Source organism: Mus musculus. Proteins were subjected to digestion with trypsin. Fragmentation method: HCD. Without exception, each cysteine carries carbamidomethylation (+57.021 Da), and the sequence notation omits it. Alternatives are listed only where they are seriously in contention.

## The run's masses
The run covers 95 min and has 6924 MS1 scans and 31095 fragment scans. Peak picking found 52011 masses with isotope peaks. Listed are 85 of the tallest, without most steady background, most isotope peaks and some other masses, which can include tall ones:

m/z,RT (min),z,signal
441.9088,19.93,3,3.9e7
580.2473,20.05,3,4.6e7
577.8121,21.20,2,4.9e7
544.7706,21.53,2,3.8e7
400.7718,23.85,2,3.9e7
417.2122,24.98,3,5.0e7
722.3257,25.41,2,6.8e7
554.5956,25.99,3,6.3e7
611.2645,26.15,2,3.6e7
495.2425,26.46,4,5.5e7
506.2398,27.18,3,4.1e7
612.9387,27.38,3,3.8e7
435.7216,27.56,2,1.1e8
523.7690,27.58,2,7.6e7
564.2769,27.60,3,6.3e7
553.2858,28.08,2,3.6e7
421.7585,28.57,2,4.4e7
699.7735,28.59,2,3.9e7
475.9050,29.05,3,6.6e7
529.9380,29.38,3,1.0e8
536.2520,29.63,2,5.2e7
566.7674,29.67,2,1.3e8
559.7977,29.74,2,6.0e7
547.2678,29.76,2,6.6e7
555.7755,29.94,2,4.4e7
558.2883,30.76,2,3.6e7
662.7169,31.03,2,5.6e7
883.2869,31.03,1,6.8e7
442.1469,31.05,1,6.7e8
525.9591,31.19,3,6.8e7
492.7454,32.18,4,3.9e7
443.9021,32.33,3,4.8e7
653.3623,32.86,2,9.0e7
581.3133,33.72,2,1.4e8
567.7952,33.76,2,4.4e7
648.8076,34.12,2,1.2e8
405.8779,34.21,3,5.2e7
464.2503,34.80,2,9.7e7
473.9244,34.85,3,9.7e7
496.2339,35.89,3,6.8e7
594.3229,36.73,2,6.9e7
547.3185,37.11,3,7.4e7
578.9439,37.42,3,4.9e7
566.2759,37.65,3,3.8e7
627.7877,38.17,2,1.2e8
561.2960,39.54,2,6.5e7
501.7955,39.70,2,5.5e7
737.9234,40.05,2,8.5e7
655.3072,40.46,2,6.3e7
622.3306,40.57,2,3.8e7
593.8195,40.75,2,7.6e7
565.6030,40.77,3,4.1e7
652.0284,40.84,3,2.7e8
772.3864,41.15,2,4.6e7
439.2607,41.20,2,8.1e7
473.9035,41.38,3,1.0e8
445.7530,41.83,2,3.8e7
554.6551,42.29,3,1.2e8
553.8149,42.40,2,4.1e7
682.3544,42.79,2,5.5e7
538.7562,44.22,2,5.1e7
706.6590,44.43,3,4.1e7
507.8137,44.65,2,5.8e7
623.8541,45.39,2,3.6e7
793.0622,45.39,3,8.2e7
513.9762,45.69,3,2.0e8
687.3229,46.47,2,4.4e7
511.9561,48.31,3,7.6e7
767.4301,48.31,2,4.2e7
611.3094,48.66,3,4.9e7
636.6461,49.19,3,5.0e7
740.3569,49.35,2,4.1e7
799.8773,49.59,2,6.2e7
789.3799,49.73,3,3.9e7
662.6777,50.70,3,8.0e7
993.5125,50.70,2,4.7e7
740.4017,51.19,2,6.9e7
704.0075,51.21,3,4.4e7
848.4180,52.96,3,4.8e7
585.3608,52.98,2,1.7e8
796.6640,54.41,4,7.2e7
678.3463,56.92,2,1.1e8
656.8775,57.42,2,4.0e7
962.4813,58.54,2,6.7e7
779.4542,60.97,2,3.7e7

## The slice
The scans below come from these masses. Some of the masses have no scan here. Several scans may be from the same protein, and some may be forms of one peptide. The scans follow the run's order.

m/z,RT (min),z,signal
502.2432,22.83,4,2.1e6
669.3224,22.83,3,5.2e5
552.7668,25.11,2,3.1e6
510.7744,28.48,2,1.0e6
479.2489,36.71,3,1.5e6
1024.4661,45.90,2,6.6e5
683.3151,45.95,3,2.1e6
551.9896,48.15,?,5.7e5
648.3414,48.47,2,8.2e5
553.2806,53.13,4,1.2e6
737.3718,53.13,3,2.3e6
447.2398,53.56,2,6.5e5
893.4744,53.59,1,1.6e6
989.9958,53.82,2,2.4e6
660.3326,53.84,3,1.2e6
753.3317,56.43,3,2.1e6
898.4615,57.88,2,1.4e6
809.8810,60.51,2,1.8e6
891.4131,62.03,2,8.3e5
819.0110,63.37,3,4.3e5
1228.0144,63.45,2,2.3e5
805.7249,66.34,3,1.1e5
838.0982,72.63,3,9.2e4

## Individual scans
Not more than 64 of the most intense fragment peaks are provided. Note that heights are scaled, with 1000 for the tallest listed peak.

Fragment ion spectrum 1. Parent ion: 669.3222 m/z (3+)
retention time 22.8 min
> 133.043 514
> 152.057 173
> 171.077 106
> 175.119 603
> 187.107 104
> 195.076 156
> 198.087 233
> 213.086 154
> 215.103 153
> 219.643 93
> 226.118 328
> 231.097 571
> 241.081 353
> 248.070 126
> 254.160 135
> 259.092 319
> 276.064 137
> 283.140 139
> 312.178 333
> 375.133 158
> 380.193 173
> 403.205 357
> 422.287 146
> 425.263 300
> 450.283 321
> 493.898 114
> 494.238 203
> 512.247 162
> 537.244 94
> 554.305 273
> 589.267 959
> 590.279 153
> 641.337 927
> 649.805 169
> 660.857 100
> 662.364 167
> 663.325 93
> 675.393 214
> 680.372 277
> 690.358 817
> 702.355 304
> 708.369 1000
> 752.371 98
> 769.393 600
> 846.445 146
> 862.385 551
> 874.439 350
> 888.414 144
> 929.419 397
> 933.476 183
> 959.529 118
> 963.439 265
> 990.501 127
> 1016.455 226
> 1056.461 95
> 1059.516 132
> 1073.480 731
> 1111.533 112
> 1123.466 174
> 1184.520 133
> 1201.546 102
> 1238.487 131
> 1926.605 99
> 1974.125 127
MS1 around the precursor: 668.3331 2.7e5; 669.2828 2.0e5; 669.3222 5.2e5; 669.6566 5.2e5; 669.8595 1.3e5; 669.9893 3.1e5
Identified fragments:
mz,ion
175.119,y1
312.178,y2
425.263,y3
554.305,y4
641.337,y5
769.393,y6
929.419,y7
1016.455,y8
1073.480,y9
537.244,y9^2+
1201.546,y10
649.805,y11^2+
874.439,y15^2+
259.092,b2
512.247,b4
708.369,b6
933.476,b8
990.501,b9
752.371,y6-17
1056.461,y9-17
1184.520,y10-17
241.081,b2-18
494.238,b4-18
690.358,b6-18
1059.516,b10-18
231.097,a2
680.372,a6
663.325,parent-18^3+
226.118,internal PQ
248.070,internal SC
254.160,internal PR
283.140,internal PQG
380.193,internal ELH
450.283,internal PRPV
675.393,internal PRPVPQ
133.043,imm. C(cam)
Peptide: EEPRPVPQGSCQSELHR [high, 99%]

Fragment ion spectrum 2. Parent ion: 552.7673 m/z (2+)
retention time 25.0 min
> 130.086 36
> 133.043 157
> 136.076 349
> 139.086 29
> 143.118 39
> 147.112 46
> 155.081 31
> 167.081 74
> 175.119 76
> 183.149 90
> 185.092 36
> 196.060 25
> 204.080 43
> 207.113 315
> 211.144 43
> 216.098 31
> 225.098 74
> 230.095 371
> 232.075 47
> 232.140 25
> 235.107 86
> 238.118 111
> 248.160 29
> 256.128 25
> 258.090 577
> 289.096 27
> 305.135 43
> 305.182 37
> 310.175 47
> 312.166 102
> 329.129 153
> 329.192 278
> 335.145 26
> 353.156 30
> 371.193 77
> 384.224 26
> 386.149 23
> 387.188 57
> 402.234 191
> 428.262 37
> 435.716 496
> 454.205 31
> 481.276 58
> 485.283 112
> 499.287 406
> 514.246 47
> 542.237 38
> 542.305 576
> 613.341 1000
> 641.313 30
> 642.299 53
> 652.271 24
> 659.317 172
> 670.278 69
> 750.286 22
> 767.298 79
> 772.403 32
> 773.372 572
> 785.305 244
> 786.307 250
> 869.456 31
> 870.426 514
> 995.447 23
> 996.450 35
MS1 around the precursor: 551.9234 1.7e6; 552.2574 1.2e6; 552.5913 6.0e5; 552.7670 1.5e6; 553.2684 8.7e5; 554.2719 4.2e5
Identified fragments:
mz,ion
175.119,y1
232.140,y2
329.192,y3
428.262,y4
485.283,y5
542.305,y6
613.341,y7
773.372,y8
387.188,y8^2+
870.426,y9
435.716,y9^2+
235.107,b2
312.166,y3-17
207.113,a2
155.081,internal PG
204.080,internal CA-28
230.095,internal PC-28
232.075,internal CA
258.090,internal PC
289.096,internal CAG
329.129,internal APC
386.149,internal PCAG
542.237,internal PCAGGV
133.043,imm. C(cam)
136.076,imm. Y
Peptide: YAPCAGGVPGR [high, 99%]

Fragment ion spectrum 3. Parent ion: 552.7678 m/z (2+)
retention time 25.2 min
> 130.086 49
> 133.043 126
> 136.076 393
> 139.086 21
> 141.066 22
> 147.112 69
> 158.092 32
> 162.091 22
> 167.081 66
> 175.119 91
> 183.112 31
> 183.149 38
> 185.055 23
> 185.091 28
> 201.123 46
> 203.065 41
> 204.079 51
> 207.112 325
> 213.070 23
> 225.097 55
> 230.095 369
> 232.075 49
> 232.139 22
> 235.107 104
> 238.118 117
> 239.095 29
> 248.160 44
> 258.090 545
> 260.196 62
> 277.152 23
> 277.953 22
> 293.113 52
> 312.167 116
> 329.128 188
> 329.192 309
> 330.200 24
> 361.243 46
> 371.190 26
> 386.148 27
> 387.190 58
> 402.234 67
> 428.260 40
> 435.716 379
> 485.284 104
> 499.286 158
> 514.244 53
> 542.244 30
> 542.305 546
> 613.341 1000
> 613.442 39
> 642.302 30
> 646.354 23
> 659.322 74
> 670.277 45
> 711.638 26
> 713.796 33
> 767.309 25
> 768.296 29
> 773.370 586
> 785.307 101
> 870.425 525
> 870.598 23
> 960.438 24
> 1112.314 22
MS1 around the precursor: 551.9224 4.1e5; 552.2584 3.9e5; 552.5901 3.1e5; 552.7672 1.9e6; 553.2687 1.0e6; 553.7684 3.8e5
Same precursor as scan 2 and at about the same time. Shared peaks include that scan's y4, y5, y6, y7, y8, y8^2+, y9 and y9^2+.
Identified fragments:
mz,ion
175.119,y1
232.139,y2
329.192,y3
428.260,y4
485.284,y5
542.305,y6
613.341,y7
773.370,y8
387.190,y8^2+
870.425,y9
435.716,y9^2+
235.107,b2
158.092,y1-17
312.167,y3-17
207.112,a2
204.079,internal CA-28
230.095,internal PC-28
232.075,internal CA
258.090,internal PC
329.128,internal APC
386.148,internal PCAG
133.043,imm. C(cam)
136.076,imm. Y
Peptide: YAPCAGGVPGR [high, 99%]

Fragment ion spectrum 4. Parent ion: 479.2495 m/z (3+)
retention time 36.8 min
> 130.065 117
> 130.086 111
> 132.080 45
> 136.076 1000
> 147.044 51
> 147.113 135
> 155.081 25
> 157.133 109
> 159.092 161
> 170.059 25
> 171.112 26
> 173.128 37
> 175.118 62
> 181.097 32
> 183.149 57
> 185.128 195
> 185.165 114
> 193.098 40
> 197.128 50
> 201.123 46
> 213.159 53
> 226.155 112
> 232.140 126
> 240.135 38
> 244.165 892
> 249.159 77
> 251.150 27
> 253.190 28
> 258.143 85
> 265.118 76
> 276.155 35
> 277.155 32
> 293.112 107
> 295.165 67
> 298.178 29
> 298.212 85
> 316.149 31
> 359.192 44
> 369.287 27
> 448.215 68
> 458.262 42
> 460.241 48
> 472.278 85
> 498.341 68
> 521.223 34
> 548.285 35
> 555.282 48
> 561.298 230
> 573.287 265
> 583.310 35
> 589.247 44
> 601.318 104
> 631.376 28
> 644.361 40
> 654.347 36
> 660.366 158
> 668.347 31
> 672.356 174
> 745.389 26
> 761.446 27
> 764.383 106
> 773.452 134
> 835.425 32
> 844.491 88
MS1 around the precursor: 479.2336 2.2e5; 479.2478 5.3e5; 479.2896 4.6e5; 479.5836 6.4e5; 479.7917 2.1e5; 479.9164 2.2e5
Identified fragments:
mz,ion
147.113,y1
244.165,y2
359.192,y3
472.278,y4
601.318,y5
764.383,y6
258.143,b2
458.262,b4
573.287,b5
672.356,b6
835.425,b7
130.086,y1-17
226.155,y2-18
583.310,y5-18
240.135,b2-18
555.282,b5-18
654.347,b6-18
644.361,a6
173.128,internal SL-28
201.123,internal SL
265.118,internal YE-28
293.112,internal YE
316.149,internal SLD
521.223,internal YELD
136.076,imm. Y
Peptide: KESLDVYELDPK [high, 99%]

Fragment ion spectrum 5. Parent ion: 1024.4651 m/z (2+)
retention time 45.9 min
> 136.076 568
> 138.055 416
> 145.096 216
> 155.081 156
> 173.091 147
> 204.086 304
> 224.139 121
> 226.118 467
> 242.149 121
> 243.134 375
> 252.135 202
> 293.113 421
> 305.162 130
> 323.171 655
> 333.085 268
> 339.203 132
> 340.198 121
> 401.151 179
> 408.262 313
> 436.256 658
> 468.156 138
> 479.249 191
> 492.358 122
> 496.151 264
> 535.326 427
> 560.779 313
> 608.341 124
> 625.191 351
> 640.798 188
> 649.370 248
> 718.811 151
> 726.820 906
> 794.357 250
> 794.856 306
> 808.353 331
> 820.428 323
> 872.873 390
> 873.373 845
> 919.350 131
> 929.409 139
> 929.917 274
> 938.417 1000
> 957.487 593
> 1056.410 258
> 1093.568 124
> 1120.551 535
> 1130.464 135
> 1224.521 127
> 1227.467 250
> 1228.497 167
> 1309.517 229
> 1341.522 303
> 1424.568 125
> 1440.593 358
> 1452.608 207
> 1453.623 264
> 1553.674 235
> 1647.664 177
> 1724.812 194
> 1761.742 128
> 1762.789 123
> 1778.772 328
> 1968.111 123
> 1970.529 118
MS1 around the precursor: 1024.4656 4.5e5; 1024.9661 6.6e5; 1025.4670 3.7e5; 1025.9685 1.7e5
Identified fragments:
mz,ion
919.350,y7
1056.410,y8
1227.467,y10
1341.522,y11
1440.593,y12
1553.674,y13
1778.772,y15
938.417,y16^2+
173.091,b2
608.341,b6
243.134,y2-18
1761.742,y15-17
929.409,y16-18^2+
929.917,y16-17^2+
155.081,b2-18
252.135,b3-18
145.096,a2
242.149,a3
323.171,internal PPQ
333.085,internal CGD
339.203,internal PQI
436.256,internal PPQI
496.151,internal YCGD
535.326,internal PPQIV
649.370,internal PPQIVN
136.076,imm. Y
Peptide: ATPPQIVNGNHYCGDYEL [fairly high, 90%]

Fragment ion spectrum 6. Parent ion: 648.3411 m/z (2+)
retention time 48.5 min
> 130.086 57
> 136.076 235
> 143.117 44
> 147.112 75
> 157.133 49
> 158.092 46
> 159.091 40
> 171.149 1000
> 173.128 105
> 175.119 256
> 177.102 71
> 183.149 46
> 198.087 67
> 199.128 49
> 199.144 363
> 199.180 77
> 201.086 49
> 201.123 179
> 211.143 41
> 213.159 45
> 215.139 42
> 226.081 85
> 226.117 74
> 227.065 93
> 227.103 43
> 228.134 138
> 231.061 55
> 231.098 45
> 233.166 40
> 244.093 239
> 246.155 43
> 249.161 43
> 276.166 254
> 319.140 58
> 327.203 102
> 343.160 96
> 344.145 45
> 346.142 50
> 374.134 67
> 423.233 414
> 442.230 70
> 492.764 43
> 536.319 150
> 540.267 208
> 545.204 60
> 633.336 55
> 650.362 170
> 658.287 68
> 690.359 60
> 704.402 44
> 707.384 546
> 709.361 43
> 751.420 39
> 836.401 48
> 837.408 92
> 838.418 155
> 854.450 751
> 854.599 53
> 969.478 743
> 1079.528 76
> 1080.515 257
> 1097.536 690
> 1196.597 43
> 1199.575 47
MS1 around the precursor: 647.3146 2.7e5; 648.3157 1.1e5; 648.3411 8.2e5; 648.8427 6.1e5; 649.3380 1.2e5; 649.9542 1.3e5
Identified fragments:
mz,ion
175.119,y1
276.166,y2
423.233,y3
536.319,y4
650.362,y5
707.384,y6
854.450,y7
969.478,y8
1097.536,y9
1196.597,y10
199.144,b2
327.203,b3
442.230,b4
158.092,y1-17
633.336,y5-17
690.359,y6-17
1079.528,y9-18
1080.515,y9-17
540.267,y9-18^2+
171.149,a2
228.134,internal VQ
244.093,internal QD
319.140,internal FGN
343.160,internal VQD
Peptide: VVQDFGNIFTR [high, 99%]

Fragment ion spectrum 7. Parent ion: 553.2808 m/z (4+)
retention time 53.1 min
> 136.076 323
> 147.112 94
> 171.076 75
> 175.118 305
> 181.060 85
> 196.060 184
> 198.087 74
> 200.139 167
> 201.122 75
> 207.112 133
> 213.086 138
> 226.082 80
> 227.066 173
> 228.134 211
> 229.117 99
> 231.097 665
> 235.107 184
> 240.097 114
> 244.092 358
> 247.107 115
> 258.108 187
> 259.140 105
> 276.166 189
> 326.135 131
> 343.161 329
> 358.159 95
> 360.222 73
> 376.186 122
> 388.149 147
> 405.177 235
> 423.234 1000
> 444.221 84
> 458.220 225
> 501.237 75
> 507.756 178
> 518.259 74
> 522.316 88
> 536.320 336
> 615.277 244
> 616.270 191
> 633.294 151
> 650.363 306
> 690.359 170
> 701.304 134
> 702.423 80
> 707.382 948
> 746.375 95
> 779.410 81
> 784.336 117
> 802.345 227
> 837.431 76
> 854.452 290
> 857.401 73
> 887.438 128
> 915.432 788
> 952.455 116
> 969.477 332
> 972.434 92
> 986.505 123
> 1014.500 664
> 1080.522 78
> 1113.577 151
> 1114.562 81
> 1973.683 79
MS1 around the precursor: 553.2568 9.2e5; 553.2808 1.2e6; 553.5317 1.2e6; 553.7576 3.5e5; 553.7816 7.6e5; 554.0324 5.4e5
Compared with scan 6, the neutral mass is about 914.43 Da heavier. Recurring here: scan 6's y1, y2, y3, y4, y5, y6, y7 and y8. Moved by the same mass: that scan's b2 to 1113.577 (b9 here).
Identified fragments:
mz,ion
175.118,y1
276.166,y2
423.234,y3
536.320,y4
650.363,y5
707.382,y6
854.452,y7
969.477,y8
229.117,b3^2+
701.304,b5
802.345,b6
915.432,b7
458.220,b7^2+
1014.500,b8
507.756,b8^2+
1113.577,b9
259.140,y2-17
690.359,y6-17
837.431,y7-17
952.455,y8-17
1080.522,y9-17
784.336,b6-18
887.438,a7
986.505,a8
200.139,internal VQ-28
228.134,internal VQ
244.092,internal QD
343.161,internal VQD
136.076,imm. Y
Peptide: HRYEDTLVVQDFGNIFTR [high, 99%]

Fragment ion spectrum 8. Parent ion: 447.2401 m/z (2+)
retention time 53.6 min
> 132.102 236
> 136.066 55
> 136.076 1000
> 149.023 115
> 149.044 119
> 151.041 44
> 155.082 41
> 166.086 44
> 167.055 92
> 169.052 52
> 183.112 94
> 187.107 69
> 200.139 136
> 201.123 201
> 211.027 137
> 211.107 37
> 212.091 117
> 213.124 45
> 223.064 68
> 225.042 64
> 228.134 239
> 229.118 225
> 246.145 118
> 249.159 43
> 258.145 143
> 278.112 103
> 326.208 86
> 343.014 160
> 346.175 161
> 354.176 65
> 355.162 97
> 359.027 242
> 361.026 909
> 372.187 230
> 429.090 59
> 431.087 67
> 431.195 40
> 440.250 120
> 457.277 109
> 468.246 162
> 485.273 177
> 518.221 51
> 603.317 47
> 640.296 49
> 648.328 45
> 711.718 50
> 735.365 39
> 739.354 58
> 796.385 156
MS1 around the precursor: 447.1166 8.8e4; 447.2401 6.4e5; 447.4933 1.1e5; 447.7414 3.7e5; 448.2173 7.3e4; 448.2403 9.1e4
Identified fragments:
mz,ion
132.102,y1
246.145,y2
258.145,b3
372.187,b4
485.273,b5
648.328,b6
228.134,y2-18
229.118,y2-17
354.176,b4-18
355.162,b4-17
468.246,b5-17
457.277,a5
136.076,imm. Y
Peptide: SGLNIYNL [high, 98%]

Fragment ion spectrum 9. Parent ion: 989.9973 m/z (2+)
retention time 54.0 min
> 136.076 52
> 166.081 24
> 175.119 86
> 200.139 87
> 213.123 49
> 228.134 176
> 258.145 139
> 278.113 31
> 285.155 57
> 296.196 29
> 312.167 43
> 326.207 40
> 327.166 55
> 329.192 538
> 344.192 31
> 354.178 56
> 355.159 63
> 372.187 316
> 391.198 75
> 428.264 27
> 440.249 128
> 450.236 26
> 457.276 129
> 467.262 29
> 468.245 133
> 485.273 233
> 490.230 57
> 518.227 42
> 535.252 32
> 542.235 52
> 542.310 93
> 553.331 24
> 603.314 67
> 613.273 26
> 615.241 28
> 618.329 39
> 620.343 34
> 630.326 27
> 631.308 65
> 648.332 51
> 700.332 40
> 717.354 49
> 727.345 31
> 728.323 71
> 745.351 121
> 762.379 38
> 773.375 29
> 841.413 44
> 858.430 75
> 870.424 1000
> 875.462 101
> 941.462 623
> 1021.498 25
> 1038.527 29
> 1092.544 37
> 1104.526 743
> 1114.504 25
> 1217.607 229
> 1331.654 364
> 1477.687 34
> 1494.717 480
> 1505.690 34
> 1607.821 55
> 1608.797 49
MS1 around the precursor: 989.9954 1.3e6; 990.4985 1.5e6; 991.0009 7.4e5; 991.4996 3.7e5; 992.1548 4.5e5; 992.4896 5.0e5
Against scan 3, the neutral mass is about 874.46 Da heavier. The peaks in common include that scan's y1, y3, y4, y6, y8 and y9.
Identified fragments:
mz,ion
175.119,y1
329.192,y3
428.264,y4
542.310,y6
773.375,y8
870.424,y9
941.462,y10
1104.526,y11
1217.607,y12
1331.654,y13
1607.821,y15
258.145,b3
372.187,b4
485.273,b5
648.332,b6
762.379,b7
875.462,b8
1038.527,b9
1494.717,b14
312.167,y3-17
354.178,b4-18
355.159,b4-17
467.262,b5-18
468.245,b5-17
630.326,b6-18
631.308,b6-17
745.351,b7-17
858.430,b8-17
1021.498,b9-17
1092.544,b10-17
1477.687,b14-17
344.192,a4
457.276,a5
620.343,a6
200.139,internal LN-28
228.134,internal LN
278.113,internal YN
285.155,internal GLN
391.198,internal NIY
136.076,imm. Y
Peptide: SGLNIYNLYAPCAGGVPGR [high, 99%]

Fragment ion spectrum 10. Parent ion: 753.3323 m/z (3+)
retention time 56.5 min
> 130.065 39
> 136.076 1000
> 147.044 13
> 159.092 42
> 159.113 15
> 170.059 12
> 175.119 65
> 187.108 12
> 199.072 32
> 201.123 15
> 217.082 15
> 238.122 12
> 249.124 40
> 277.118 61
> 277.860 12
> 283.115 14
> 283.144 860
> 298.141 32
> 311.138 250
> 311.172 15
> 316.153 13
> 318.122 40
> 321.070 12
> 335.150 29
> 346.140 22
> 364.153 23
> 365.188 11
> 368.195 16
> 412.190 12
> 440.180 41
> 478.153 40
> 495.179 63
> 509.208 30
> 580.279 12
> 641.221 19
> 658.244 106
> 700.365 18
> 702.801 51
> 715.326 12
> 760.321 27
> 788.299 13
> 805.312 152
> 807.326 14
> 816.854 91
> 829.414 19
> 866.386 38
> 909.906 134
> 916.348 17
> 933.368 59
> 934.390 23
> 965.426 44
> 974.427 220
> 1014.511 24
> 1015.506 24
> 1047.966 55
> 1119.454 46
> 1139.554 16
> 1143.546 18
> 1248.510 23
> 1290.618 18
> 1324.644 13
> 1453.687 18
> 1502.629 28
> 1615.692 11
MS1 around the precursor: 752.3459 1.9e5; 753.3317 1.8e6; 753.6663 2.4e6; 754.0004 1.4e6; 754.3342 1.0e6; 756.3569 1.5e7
Identified fragments:
mz,ion
175.119,y1
335.150,y2
495.179,y3
658.244,y4
805.312,y5
933.368,y6
1119.454,y7
1248.510,y8
702.801,y9^2+
760.321,y10^2+
816.854,y11^2+
866.386,y12^2+
909.906,y13^2+
974.427,y14^2+
1047.966,y15^2+
311.138,b2
440.180,b3
1139.554,b9
1453.687,b11
318.122,y2-17
478.153,y3-17
641.221,y4-17
916.348,y6-17
1615.692,y11-17
965.426,y14-18^2+
509.208,b4-18
283.144,a2
412.190,a3
159.113,internal SV-28
187.108,internal SV
199.072,internal ES-18
217.082,internal ES
249.124,internal FE-28
277.118,internal FE
298.141,internal ESV-18
316.153,internal ESV
321.070,internal CC
346.140,internal FES-18
364.153,internal FES
136.076,imm. Y
159.092,imm. W
Peptide: YFESVLDREWQFYCCR [high, 99%]

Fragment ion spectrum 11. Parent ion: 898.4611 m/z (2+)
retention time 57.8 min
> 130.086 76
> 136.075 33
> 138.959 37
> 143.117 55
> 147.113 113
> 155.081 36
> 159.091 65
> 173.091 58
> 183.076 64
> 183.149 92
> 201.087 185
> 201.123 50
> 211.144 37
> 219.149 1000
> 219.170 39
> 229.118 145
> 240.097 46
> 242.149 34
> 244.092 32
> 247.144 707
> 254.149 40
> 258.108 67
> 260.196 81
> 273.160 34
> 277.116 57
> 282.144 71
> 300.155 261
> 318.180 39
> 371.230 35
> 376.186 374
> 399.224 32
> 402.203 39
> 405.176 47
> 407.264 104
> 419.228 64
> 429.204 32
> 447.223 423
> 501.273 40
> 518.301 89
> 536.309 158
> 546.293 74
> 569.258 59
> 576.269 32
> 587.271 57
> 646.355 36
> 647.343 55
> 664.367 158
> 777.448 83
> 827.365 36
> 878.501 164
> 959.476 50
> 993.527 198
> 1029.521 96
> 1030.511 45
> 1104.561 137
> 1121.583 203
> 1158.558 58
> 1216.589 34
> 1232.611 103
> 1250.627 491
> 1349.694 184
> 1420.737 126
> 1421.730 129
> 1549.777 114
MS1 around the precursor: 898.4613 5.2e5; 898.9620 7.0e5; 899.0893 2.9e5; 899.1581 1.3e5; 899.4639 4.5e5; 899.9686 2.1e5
Identified fragments:
mz,ion
147.113,y1
260.196,y2
407.264,y3
536.309,y4
664.367,y5
777.448,y6
878.501,y7
993.527,y8
1121.583,y9
1250.627,y10
1349.694,y11
1420.737,y12
1549.777,y13
247.144,b2
376.186,b3
447.223,b4
546.293,b5
130.086,y1-17
518.301,y4-18
646.355,y5-18
647.343,y5-17
1104.561,y9-17
1232.611,y10-18
219.149,a2
419.228,a4
173.091,internal EA-28
183.076,internal EA-18
201.087,internal EA
201.123,internal VE-28
229.118,internal VE
240.097,internal EQ-18
242.149,internal LQ
244.092,internal QD
258.108,internal EQ
277.116,internal EF
282.144,internal VEA-18
300.155,internal VEA
399.224,internal VEAV
405.176,internal QEF
1421.730,y12 M+1
Peptide: FVEAVEQDTLQEFLK [high, 99%]

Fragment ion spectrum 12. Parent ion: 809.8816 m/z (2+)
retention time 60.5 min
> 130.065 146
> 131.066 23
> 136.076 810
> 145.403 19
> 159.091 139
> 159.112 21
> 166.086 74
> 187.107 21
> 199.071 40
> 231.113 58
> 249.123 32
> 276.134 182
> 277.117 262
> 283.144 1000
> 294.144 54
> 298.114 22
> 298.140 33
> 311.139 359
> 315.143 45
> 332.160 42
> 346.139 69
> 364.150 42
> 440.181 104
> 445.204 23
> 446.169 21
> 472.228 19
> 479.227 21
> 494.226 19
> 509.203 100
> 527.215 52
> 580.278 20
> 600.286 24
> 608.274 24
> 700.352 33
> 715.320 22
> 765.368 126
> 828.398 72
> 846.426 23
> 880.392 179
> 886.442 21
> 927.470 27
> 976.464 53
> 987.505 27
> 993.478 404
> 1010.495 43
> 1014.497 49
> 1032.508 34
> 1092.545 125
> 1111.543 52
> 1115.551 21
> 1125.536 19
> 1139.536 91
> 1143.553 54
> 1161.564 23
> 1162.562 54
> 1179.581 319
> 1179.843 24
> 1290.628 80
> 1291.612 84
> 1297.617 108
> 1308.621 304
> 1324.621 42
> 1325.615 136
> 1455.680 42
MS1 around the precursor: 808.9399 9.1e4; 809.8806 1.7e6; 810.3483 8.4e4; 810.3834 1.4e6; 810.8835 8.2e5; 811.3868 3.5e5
Against scan 10, this peptide measures about 639.23 Da lighter. Shared peaks include scan 10's b2, b3 and b9. Moved by the same mass: scan 10's y5 to 166.086 (y1 here), y6 to 294.144 (y2 here).
Identified fragments:
mz,ion
166.086,y1
294.144,y2
765.368,y5
880.392,y6
993.478,y7
1092.545,y8
1179.581,y9
1308.621,y10
1455.680,y11
311.139,b2
440.181,b3
527.215,b4
1010.495,b8
1139.536,b9
1325.615,b10
276.134,y2-18
277.117,y2-17
1161.564,y9-18
1162.562,y9-17
509.203,b4-18
608.274,b5-18
283.144,a2
1111.543,a9
1297.617,a10
159.112,internal SV-28
187.107,internal SV
315.143,internal WQ
346.139,internal FES-18
364.150,internal FES
472.228,internal REW
600.286,internal REWQ
136.076,imm. Y
159.091,imm. W
Peptide: YFESVLDREWQF [high, 99%]

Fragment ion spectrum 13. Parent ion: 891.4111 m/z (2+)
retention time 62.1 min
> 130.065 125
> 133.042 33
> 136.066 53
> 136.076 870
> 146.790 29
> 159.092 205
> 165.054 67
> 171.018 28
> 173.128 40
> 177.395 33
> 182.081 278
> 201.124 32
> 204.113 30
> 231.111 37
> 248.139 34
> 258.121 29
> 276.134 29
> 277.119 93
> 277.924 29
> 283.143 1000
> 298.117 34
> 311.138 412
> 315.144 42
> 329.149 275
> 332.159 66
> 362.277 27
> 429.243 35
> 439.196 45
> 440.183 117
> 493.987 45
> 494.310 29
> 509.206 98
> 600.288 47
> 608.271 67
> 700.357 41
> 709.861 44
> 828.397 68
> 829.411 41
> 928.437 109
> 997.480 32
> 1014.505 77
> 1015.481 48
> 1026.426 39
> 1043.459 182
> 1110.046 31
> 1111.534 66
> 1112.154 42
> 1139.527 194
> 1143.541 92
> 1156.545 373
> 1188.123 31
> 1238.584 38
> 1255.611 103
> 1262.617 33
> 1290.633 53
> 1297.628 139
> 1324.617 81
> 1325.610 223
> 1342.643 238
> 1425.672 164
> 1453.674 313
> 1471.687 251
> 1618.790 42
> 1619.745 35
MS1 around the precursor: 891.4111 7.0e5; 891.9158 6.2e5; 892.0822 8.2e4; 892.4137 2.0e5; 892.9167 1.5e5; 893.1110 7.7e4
Relative to scan 12, the neutral mass is about 163.06 Da heavier. Shared peaks include scan 12's b2, b3, b9 and b10. Moved by the same mass: scan 12's y1 to 329.149 (y2 here), y5 to 928.437 (y6 here), y6 to 1043.459 (y7 here), y7 to 1156.545 (y8 here), y8 to 1255.611 (y9 here).
Identified fragments:
mz,ion
182.081,y1
329.149,y2
928.437,y6
1043.459,y7
1156.545,y8
1255.611,y9
1342.643,y10
1471.687,y11
311.138,b2
440.183,b3
1139.527,b9
1325.610,b10
1453.674,b11
439.196,y3-18
1026.426,y7-17
1238.584,y9-17
1324.617,y10-18
509.206,b4-18
608.271,b5-18
283.143,a2
1297.628,a10
1425.672,a11
248.139,internal QF-28
276.134,internal QF
277.119,internal FE
315.144,internal WQ
600.288,internal REWQ
136.076,imm. Y
159.092,imm. W
Peptide: YFESVLDREWQFY [high, 99%]

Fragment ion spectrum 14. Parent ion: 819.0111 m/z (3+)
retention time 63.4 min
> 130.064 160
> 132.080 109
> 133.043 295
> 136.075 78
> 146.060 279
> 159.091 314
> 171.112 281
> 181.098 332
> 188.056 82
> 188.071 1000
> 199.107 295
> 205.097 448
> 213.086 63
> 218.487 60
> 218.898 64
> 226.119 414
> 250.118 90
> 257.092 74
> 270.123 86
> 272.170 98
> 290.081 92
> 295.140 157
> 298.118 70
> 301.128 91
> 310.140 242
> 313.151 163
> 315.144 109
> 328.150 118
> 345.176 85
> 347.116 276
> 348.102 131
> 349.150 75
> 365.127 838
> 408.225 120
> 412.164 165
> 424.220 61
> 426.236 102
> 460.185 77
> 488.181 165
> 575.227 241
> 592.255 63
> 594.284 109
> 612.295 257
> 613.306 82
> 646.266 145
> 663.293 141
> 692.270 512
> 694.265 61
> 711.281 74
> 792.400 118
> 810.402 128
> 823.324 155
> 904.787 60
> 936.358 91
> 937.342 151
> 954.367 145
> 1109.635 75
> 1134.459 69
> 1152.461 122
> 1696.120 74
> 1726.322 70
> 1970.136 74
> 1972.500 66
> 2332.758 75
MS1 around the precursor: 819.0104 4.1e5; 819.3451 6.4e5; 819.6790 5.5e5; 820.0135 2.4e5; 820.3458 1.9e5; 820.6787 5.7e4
Identified fragments:
mz,ion
205.097,y1
365.127,y2
692.270,y5
315.144,b2
592.255,b4
663.293,b5
823.324,b6
954.367,b7
1152.461,b9
347.116,y2-18
298.118,b2-17
412.164,b3-17
575.227,b4-17
646.266,b5-17
936.358,b7-18
937.342,b7-17
1134.459,b9-18
295.140,internal PQS-18
310.140,internal EPT-18
313.151,internal PQS
328.150,internal EPT
349.150,internal NYA
424.220,internal PTPQ
426.236,internal PQSL
488.181,internal PTEC
612.295,internal PQSLGE
133.043,imm. C(cam)
136.075,imm. Y
159.091,imm. W
Peptide: QWNYACMPTPQSLGEPTECW [fairly high, 90%]

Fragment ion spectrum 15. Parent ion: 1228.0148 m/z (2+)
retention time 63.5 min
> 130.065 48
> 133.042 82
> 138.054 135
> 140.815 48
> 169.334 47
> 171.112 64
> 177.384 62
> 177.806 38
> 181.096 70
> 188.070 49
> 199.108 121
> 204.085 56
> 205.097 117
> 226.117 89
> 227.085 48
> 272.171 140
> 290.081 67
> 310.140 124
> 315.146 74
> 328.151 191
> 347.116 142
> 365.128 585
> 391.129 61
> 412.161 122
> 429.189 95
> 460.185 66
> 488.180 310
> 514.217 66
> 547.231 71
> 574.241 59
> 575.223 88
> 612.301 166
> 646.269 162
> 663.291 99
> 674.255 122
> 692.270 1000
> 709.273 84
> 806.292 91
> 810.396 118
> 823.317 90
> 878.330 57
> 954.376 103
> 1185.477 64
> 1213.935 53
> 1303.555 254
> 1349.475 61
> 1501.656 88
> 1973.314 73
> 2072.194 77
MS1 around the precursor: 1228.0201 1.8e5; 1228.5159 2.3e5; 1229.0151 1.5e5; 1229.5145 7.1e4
The same neutral mass as scan 14, in a different charge state and at about the same time. Shared peaks include scan 14's b2, b5, b6, y1, y2 and y5.
Identified fragments:
mz,ion
205.097,y1
365.128,y2
692.270,y5
878.330,y7
1303.555,y11
1501.656,y13
315.146,b2
429.189,b3
663.291,b5
823.317,b6
347.116,y2-18
674.255,y5-18
412.161,b3-17
574.241,b4-18
575.223,b4-17
646.269,b5-17
806.292,b6-17
171.112,internal LG
181.096,internal PT-18
199.108,internal PT
226.117,internal PQ
290.081,internal EC
310.140,internal EPT-18
328.151,internal EPT
391.129,internal TEC
488.180,internal PTEC
612.301,internal PQSLGE
133.042,imm. C(cam)
Peptide: QWNYACMPTPQSLGEPTECW [high, 99%]

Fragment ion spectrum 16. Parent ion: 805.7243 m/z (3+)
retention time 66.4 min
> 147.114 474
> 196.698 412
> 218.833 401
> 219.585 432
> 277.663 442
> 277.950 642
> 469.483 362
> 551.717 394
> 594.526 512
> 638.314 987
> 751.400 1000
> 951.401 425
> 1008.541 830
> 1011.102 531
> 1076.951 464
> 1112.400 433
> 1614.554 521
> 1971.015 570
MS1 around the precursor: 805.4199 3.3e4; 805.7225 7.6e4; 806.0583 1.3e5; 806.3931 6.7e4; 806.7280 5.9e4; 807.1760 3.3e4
Identified fragments:
mz,ion
147.114,y1
638.314,y5
751.400,y6
1008.541,y9
951.401,b8
Peptide: LTEDDETFLSANASAVLSQFEK [low, 60%] or something else [low, 40%]

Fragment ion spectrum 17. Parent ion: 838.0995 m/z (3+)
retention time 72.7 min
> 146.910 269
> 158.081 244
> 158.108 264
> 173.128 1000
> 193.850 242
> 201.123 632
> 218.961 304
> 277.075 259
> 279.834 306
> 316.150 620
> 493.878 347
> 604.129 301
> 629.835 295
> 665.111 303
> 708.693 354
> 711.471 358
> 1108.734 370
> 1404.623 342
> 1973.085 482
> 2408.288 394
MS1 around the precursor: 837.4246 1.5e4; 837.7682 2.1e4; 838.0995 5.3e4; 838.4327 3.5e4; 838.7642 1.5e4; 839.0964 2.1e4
Identified fragments: no ion series assigned
Peptide: unassigned

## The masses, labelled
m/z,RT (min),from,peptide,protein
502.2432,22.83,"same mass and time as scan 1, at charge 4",EEPRPVPQGSCQSELHR,Igfbp4
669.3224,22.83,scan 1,EEPRPVPQGSCQSELHR,Igfbp4
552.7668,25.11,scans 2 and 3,YAPCAGGVPGR,Ctsa
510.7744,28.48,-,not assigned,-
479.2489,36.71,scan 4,KESLDVYELDPK,Asah1
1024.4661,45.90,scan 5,ATPPQIVNGNHYCGDYEL,Sh3bgrl3
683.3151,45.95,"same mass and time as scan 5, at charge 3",ATPPQIVNGNHYCGDYEL,Sh3bgrl3
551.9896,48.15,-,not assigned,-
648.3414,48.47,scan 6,VVQDFGNIFTR,Ctsa
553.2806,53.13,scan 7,HRYEDTLVVQDFGNIFTR,Ctsa
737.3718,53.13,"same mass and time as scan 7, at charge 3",HRYEDTLVVQDFGNIFTR,Ctsa
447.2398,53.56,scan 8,SGLNIYNL,Ctsa
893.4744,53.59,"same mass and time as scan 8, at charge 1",SGLNIYNL,Ctsa
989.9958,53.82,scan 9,SGLNIYNLYAPCAGGVPGR,Ctsa
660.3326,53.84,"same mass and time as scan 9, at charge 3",SGLNIYNLYAPCAGGVPGR,Ctsa
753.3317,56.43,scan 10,YFESVLDREWQFYCCR,Dpt
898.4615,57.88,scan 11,FVEAVEQDTLQEFLK,Sh3bgrl3
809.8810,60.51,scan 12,YFESVLDREWQF,Dpt
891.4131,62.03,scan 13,YFESVLDREWQFY,Dpt
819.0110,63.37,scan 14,QWNYACMPTPQSLGEPTECW,Dpt
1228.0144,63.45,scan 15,QWNYACMPTPQSLGEPTECW,Dpt
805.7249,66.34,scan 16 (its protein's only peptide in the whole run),LTEDDETFLSANASAVLSQFEK (uncertain),"Lzic, if the peptide is right (rests on one peptide)"
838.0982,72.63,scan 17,not assigned,-

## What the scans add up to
- Scans 2, 3, 6, 7, 8 and 9: 5 peptides of Lysosomal protective protein (Ctsa, P16675). These scans cover residues 265-301 of its 474 residues.
- Scans 5 and 11: 2 peptides of SH3 domain-binding glutamic acid-rich-like protein 3 (Sh3bgrl3, Q91VW3). These scans cover residues 59-91 of its 93 residues.
- Scans 10, 12, 13, 14 and 15: 4 peptides of Dermatopontin (Dpt, Q9QZZ6). These scans cover residues 72-91 and 119-134 of its 201 residues.